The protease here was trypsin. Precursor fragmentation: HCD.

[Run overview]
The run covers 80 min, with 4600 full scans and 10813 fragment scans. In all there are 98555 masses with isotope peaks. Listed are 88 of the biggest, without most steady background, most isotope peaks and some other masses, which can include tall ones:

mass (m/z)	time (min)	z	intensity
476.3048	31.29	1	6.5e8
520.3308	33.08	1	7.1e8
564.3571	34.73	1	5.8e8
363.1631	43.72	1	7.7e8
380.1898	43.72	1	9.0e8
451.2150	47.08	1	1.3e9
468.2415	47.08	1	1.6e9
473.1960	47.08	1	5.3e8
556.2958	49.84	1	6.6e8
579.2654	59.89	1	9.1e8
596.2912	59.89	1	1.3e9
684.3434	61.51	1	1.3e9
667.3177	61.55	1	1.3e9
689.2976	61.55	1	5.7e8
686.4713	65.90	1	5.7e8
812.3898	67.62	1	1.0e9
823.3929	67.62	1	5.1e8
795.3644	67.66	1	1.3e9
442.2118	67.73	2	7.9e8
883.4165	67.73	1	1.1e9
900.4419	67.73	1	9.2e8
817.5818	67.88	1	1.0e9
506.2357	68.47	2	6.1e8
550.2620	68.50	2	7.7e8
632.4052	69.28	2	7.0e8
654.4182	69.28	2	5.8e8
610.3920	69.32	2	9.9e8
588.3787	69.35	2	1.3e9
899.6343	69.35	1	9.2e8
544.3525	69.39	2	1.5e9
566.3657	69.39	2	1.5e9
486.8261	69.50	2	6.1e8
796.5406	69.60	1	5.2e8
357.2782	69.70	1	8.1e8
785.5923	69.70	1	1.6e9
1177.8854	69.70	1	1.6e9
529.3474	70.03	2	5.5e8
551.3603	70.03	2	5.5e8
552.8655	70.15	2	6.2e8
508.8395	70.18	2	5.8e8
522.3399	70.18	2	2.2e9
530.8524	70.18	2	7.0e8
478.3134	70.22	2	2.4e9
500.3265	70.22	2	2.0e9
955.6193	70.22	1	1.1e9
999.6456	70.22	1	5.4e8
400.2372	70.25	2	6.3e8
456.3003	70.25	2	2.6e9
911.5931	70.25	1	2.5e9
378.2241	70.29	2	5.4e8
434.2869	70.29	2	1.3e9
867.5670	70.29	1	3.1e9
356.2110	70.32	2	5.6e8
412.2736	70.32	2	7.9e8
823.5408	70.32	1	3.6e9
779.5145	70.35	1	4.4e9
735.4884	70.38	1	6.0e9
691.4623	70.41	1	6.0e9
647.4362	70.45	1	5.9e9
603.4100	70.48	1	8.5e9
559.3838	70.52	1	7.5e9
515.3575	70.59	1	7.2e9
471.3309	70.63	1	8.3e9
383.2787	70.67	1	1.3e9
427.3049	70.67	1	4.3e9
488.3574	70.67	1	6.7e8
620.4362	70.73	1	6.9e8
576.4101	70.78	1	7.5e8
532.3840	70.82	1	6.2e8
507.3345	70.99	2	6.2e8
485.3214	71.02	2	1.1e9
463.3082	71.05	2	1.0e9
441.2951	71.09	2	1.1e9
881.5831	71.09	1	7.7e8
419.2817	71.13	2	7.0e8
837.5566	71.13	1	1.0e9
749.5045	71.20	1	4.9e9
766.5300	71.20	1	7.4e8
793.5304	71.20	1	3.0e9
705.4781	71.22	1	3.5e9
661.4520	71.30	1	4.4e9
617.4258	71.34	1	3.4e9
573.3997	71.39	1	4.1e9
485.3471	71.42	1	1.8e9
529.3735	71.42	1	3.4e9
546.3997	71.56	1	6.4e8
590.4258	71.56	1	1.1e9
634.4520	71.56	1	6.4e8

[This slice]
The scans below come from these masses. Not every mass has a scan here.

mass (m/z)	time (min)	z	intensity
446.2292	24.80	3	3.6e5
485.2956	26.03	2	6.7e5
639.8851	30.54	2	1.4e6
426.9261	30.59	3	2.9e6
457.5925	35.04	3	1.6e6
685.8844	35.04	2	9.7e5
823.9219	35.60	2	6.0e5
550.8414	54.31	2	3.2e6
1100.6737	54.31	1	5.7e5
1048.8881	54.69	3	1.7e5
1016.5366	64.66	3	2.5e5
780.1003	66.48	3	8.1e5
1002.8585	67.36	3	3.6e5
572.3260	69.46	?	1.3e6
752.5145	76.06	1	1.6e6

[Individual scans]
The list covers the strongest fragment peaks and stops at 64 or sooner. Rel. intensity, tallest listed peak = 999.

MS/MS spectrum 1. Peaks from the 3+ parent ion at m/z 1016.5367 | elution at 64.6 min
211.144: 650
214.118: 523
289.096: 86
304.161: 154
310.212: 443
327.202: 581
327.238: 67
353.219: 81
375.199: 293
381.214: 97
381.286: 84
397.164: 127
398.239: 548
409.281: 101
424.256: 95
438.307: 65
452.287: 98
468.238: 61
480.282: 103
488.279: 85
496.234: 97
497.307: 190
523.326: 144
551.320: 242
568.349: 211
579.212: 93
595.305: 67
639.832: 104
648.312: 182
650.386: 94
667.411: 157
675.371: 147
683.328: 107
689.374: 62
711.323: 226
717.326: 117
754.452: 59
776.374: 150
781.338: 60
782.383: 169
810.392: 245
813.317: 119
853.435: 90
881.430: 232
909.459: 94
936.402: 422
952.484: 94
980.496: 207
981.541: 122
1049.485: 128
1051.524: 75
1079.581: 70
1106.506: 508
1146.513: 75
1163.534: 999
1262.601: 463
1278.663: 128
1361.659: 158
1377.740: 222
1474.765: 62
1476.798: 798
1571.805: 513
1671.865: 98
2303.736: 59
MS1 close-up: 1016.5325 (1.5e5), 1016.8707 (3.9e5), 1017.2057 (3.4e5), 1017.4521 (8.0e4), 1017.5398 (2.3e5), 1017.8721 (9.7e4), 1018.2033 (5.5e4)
Leading candidate: (+57.02)-GVLAVAVSQVC(+57.02)HVVPLVVGGIC(+57.02)QC(+57.02)LAER, 65% / something else, 35%
Fragment matches:
304.16: y2
375.20: y3
488.28: y4
648.31: y5
776.37: y6
936.40: y7
1049.49: y8
1106.51: y9
1163.53: y10
1262.60: y11
1361.66: y12
1474.77: y13
1571.81: y14
214.12: b2
327.20: b3
398.24: b4
497.31: b5
568.35: b6
667.41: b7
754.45: b8
1278.66: b12
639.83: b12²⁺
1377.74: b13
689.37: b13²⁺
1476.80: b14
1146.51: y10-NH3
211.14: int. PL
289.10: int. C(+57.02)Q
310.21: int. VPL
397.16: int. VC(+57.02)H
409.28: int. VVPL
496.23: int. VC(+57.02)HV
523.33: int. PLVVGG

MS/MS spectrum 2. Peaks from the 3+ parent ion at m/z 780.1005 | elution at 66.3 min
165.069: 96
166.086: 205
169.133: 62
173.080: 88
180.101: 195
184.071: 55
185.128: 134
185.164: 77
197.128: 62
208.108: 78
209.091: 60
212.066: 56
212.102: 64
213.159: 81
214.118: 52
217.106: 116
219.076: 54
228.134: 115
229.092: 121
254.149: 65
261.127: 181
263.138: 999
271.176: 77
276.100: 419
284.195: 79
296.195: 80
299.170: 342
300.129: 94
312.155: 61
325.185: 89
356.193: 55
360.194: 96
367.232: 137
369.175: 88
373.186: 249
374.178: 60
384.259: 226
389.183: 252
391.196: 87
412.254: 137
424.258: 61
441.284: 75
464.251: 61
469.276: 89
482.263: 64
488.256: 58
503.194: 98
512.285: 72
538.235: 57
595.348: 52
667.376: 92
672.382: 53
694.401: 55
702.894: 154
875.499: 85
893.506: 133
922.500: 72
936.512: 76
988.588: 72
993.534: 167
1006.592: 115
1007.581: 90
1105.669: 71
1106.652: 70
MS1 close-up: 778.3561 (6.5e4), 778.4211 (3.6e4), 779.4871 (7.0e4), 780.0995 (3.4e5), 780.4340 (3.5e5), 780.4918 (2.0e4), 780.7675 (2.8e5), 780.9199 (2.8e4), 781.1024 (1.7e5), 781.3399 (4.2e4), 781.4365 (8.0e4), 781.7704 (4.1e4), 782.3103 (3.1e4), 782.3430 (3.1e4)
Leading candidate: ALGGIGPVDLLVNNAALVIM(+15.99)QPF, 99%
Fragment matches:
166.09: y1
263.14: y2
391.20: y3
538.24: y4
185.13: b2
299.17: b4
412.25: b5
469.28: b6
893.51: b10
1006.59: b11
373.19: y3-H2O
875.50: b10-H2O
988.59: b11-H2O
271.18: a4
384.26: a5
441.28: a6
228.13: int. LGG
254.15: int. GPV
284.20: int. ALV
300.13: int. NNA
312.16: int. PVD
325.19: int. GIGP
360.19: int. VIM(+15.99)
367.23: int. IGPV
369.18: int. GPVD
389.18: int. IM(+15.99)Q

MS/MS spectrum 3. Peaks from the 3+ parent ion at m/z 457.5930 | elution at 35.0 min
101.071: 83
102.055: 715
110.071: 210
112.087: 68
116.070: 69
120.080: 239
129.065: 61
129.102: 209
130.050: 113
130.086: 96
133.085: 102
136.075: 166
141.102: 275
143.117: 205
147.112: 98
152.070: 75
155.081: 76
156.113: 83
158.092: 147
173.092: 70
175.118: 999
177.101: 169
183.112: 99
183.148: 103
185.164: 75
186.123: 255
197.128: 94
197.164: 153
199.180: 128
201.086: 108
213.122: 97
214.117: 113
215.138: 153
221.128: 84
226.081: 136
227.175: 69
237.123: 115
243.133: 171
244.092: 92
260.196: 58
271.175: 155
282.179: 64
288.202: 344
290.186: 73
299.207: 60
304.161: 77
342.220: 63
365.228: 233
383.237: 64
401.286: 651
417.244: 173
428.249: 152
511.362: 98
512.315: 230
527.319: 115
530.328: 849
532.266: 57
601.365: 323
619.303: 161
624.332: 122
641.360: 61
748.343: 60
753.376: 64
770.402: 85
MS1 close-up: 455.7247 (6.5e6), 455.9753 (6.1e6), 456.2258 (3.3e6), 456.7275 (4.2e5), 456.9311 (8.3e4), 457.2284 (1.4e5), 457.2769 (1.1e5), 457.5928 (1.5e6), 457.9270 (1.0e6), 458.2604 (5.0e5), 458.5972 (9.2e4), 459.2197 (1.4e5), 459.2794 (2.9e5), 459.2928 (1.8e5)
Leading candidate: (+57.02)-KLEVNEAELLR, 90%
Fragment matches:
175.12: y1
288.20: y2
401.29: y3
530.33: y4
601.37: y5
186.12: b1
299.21: b2
428.25: b3
527.32: b4
641.36: b5
770.40: b6
158.09: y1-NH3
271.18: y2-NH3
512.32: y4-H2O
282.18: b2-NH3
141.10: b2-H2O²⁺
624.33: b5-NH3
753.38: b6-NH3
173.09: int. EA-CO
199.18: int. LL-CO
201.09: int. EA
214.12: int. VN
215.14: int. LE-CO
226.08: int. NE-H2O
227.18: int. LL
243.13: int. LE
244.09: int. NE
102.06: imm. E
112.09: imm. R-NH3

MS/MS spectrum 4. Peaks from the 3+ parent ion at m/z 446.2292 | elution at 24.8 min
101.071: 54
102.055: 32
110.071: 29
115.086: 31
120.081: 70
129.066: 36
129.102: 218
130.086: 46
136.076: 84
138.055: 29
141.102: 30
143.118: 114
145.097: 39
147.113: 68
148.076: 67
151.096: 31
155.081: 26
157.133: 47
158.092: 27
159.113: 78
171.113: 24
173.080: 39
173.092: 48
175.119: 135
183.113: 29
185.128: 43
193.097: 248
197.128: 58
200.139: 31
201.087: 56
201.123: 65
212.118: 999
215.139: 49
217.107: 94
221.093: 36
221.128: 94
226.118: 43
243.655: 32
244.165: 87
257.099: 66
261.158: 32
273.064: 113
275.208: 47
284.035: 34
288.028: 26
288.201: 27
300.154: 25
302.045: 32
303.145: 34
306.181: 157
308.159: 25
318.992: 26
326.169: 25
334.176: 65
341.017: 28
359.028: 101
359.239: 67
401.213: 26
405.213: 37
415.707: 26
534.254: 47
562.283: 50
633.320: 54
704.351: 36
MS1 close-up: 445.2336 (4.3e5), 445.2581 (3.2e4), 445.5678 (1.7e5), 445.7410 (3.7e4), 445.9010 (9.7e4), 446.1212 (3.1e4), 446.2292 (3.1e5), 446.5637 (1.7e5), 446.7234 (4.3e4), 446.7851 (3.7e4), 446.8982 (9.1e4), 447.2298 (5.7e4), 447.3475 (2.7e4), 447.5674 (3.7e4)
Leading candidate: (+57.02)-YLAEVAAGDDKK, 75% / something else, 25%
Fragment matches:
147.11: y1
275.21: y2
562.28: y5
221.09: b1
334.18: b2
405.21: b3
534.25: b4
633.32: b5
129.10: y1-H2O
130.09: y1-NH3
308.16: y6-H2O²⁺
193.10: a1
306.18: a2
300.15: int. AEV
102.06: imm. E
136.08: imm. Y

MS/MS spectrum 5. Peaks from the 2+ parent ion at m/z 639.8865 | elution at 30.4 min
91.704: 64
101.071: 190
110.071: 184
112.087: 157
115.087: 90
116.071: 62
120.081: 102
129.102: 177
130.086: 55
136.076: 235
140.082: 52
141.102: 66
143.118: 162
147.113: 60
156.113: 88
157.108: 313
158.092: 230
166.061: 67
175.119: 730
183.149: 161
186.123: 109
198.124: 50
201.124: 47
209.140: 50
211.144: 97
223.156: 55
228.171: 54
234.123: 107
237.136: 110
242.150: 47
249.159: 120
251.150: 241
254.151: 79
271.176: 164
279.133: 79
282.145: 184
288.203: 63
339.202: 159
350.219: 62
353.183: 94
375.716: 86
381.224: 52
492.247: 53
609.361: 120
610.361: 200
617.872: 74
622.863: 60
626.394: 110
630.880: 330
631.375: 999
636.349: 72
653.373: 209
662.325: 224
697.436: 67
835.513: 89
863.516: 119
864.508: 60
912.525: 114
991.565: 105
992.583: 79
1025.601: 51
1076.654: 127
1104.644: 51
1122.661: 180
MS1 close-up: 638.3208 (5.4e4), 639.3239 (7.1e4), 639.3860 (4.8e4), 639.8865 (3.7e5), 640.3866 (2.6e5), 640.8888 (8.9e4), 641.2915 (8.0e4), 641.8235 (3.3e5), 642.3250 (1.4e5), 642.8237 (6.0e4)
Leading candidate: RPLNTAPIQLR, 99%
Fragment matches:
175.12: y1
288.20: y2
626.39: y5
697.44: y6
912.53: y8
1025.60: y9
1122.66: y10
653.37: b6
375.72: b7²⁺
863.52: b8
991.57: b9
1104.64: b10
157.11: y1-H2O
158.09: y1-NH3
271.18: y2-NH3
237.14: b2-NH3
350.22: b3-NH3
636.35: b6-NH3
835.51: a8
1076.65: a10
630.88: precursor-H2O²⁺
631.38: precursor-NH3²⁺
183.15: int. PL-CO
211.14: int. PL
242.15: int. IQ
339.20: int. PIQ
101.07: imm. Q
112.09: imm. R-NH3

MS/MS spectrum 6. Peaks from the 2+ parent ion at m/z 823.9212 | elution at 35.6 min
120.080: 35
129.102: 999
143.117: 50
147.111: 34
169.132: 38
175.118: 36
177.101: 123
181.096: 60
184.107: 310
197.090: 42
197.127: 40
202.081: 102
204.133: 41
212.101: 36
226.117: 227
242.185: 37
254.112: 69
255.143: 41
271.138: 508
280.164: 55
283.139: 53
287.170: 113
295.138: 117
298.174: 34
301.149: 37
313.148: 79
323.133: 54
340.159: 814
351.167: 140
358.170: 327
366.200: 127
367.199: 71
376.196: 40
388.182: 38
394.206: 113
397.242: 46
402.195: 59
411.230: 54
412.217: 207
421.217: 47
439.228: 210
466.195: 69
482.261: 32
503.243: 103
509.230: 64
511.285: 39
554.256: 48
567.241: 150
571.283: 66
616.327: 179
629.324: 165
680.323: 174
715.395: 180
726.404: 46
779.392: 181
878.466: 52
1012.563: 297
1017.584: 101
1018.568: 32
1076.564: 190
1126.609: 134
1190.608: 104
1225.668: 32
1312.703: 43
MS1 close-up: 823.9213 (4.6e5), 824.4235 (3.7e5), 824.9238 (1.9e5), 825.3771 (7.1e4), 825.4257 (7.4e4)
Leading candidate: (+57.02)-VNSVNPTVVLTDM(+15.99)GK, 70% / something else, 30%
Fragment matches:
147.11: y1
204.13: y2
351.17: y3
466.20: y4
567.24: y5
680.32: y6
779.39: y7
878.47: y8
1076.56: y10
1190.61: y11
271.14: b2
358.17: b3
571.28: b5
287.17: y3-CH4SO
402.20: y4-CH4SO
503.24: y5-CH4SO
616.33: y6-CH4SO
715.40: y7-CH4SO
1012.56: y10-CH4SO
1126.61: y11-CH4SO
1225.67: y12-CH4SO
1312.70: y13-CH4SO
254.11: b2-NH3
340.16: b3-H2O
439.23: b4-H2O
554.26: b5-NH3
129.10: a1
184.11: int. NP-CO
202.08: int. NS
212.10: int. NP
280.16: int. PTV-H2O
283.14: int. NSV-H2O
295.14: int. NPT-H2O
298.17: int. PTV
301.15: int. NSV
313.15: int. NPT
397.24: int. PTVV
412.22: int. VNPT

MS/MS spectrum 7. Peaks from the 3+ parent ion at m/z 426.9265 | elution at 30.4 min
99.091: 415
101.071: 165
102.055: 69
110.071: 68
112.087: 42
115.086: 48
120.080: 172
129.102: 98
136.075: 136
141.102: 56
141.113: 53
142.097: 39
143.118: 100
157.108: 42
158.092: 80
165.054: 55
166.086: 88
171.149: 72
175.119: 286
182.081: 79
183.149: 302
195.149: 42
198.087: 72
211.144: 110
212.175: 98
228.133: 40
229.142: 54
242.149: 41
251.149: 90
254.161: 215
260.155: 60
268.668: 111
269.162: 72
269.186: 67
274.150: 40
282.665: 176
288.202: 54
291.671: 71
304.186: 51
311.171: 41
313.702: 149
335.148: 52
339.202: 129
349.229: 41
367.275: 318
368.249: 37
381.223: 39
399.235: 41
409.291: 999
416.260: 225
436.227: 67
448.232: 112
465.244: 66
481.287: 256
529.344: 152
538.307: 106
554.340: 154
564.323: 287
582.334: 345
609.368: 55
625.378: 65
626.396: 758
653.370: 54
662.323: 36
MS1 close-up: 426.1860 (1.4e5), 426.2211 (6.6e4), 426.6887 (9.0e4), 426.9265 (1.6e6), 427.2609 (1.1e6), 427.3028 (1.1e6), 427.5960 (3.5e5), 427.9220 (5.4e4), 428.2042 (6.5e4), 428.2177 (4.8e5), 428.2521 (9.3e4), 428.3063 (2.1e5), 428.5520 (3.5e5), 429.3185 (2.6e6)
The same neutral mass as scan 5, in a different charge state and at about the same time. Shared peaks include scan 5's b6, y1, y2 and y5.
Leading candidate: RPLNTAPIQLR, 99%
Fragment matches:
175.12: y1
288.20: y2
416.26: y3
529.34: y4
626.40: y5
313.70: y5²⁺
254.16: b2
481.29: b4
582.33: b5
291.67: b5²⁺
653.37: b6
157.11: y1-H2O
158.09: y1-NH3
399.24: y3-NH3
609.37: y5-NH3
564.32: b5-H2O
282.67: b5-H2O²⁺
554.34: a5
625.38: a6
339.20: int. PIQ
101.07: imm. Q
112.09: imm. R-NH3

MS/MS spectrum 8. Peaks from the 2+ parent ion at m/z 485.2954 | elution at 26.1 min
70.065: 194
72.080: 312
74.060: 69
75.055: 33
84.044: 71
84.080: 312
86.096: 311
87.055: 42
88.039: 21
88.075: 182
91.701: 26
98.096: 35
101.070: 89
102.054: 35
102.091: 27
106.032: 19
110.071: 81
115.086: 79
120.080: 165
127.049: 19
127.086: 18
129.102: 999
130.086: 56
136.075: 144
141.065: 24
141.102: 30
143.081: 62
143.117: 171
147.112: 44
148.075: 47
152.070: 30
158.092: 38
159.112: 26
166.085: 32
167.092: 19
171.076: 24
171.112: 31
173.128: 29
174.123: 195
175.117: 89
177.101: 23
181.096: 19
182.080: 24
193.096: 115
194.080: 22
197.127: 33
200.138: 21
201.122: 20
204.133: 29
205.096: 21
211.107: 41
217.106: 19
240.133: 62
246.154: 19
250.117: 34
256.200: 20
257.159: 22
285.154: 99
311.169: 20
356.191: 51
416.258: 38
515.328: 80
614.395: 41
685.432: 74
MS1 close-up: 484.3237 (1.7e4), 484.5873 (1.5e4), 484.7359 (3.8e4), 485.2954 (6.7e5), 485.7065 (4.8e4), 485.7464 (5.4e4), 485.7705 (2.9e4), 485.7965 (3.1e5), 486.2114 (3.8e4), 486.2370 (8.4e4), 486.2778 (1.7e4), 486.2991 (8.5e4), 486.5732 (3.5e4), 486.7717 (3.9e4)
Leading candidate: (+57.02)-VQAVVAVAR, 75% / something else, 25%
Fragment matches:
175.12: y1
246.15: y2
416.26: y4
515.33: y5
614.40: y6
685.43: y7
285.15: b2
356.19: b3
158.09: y1-NH3
129.10: a1
257.16: a2
72.08: imm. V
84.04: imm. Q-NH3
101.07: imm. Q

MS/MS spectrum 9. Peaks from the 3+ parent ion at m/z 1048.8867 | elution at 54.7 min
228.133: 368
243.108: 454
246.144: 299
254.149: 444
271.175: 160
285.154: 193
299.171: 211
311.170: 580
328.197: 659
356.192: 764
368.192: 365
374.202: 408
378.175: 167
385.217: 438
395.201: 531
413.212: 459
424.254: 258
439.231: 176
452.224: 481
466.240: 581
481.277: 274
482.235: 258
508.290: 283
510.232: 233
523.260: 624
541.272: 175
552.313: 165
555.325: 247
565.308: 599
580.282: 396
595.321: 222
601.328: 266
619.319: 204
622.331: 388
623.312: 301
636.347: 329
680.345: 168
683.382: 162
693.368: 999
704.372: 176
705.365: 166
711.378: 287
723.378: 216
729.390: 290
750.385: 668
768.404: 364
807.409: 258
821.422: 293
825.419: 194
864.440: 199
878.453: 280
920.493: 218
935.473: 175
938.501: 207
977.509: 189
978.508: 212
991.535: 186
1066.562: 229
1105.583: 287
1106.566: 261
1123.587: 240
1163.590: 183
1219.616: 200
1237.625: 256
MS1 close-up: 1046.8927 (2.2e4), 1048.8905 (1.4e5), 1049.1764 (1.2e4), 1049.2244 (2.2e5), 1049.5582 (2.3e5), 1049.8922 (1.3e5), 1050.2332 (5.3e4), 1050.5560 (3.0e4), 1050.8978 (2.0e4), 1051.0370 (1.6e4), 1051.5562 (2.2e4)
Leading candidate: no reliable match

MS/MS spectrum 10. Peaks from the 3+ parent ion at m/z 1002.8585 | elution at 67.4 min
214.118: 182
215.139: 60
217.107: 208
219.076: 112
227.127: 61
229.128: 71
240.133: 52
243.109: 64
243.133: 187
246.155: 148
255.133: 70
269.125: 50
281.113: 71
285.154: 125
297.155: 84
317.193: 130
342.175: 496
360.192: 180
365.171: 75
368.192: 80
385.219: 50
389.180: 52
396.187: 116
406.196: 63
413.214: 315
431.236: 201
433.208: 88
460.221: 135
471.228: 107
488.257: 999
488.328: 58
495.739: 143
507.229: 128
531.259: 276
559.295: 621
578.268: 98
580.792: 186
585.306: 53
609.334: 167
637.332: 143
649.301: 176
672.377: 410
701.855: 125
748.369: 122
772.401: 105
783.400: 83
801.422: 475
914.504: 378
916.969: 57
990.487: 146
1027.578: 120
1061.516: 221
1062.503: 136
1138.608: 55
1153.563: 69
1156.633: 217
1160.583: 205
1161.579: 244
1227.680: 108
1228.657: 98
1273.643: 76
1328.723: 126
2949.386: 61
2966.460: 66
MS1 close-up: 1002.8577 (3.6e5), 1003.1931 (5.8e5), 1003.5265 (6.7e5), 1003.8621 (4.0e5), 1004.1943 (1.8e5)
Leading candidate: (+57.02)-VGAGAPVYM(+15.99)AAVLEYLTAEILELAGNAAR, 65% / something else, 35%
Fragment matches:
246.16: y2
317.19: y3
431.24: y4
488.26: y5
559.30: y6
672.38: y7
801.42: y8
914.50: y9
1027.58: y10
1156.63: y11
1227.68: y12
1328.72: y13
214.12: b2
285.15: b3
342.18: b4
413.21: b5
609.33: b7
772.40: b8
1061.52: b11
1160.58: b12
1273.64: b13
229.13: y2-NH3
471.23: y5-NH3
783.40: y8-H2O
1138.61: y11-H2O
385.22: a5
215.14: int. LT
243.11: int. AGN
243.13: int. LE
297.16: int. AGAP
360.19: int. PVY
406.20: int. LEY
507.23: int. PVYM(+15.99)
649.30: int. PVYM(+15.99)AA
1161.58: b12 M+1

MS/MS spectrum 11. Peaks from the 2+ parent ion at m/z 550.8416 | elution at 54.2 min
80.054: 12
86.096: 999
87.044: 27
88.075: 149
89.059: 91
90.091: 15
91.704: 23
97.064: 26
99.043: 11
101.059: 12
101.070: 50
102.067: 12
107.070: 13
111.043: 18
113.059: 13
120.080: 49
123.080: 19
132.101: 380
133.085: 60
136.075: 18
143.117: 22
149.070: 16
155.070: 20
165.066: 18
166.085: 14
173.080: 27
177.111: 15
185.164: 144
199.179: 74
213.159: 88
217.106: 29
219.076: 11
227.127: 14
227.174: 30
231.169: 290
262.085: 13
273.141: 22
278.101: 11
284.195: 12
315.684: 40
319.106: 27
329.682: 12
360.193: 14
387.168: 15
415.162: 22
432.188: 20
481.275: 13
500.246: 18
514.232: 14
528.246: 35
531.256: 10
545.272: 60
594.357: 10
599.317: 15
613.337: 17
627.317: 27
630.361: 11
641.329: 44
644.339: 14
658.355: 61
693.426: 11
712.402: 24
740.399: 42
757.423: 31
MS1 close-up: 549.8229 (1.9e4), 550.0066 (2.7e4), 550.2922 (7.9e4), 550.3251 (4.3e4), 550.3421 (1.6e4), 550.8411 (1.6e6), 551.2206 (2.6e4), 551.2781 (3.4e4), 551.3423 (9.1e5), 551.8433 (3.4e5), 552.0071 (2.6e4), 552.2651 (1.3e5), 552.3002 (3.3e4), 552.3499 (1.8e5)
Leading candidate: LLGNM(+15.99)IVIVL, 99%
Fragment matches:
132.10: y1
231.17: y2
227.17: b2
284.20: b3
545.27: b5
658.36: b6
757.42: b7
213.16: y2-H2O
481.28: b5-CH4SO
528.25: b5-NH3
594.36: b6-CH4SO
641.33: b6-NH3
693.43: b7-CH4SO
740.40: b7-NH3
199.18: a2
630.36: a6
262.09: int. NM(+15.99)
319.11: int. GNM(+15.99)
360.19: int. M(+15.99)IV
432.19: int. LGNM(+15.99)
86.10: imm. L/I

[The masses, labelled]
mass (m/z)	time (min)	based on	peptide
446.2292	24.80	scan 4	(+57.02)-YLAEVAAGDDKK (uncertain)
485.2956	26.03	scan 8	(+57.02)-VQAVVAVAR (uncertain)
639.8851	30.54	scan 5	RPLNTAPIQLR
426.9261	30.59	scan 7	RPLNTAPIQLR
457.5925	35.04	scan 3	(+57.02)-KLEVNEAELLR
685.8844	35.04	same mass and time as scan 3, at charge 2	(+57.02)-KLEVNEAELLR
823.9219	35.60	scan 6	(+57.02)-VNSVNPTVVLTDM(+15.99)GK (uncertain)
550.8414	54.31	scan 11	LLGNM(+15.99)IVIVL
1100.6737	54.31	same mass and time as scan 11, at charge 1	LLGNM(+15.99)IVIVL
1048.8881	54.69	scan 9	unknown
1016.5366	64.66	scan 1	(+57.02)-GVLAVAVSQVC(+57.02)HVVPLVVGGIC(+57.02)QC(+57.02)LAER (uncertain)
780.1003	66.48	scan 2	ALGGIGPVDLLVNNAALVIM(+15.99)QPF
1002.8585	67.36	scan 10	(+57.02)-VGAGAPVYM(+15.99)AAVLEYLTAEILELAGNAAR (uncertain)
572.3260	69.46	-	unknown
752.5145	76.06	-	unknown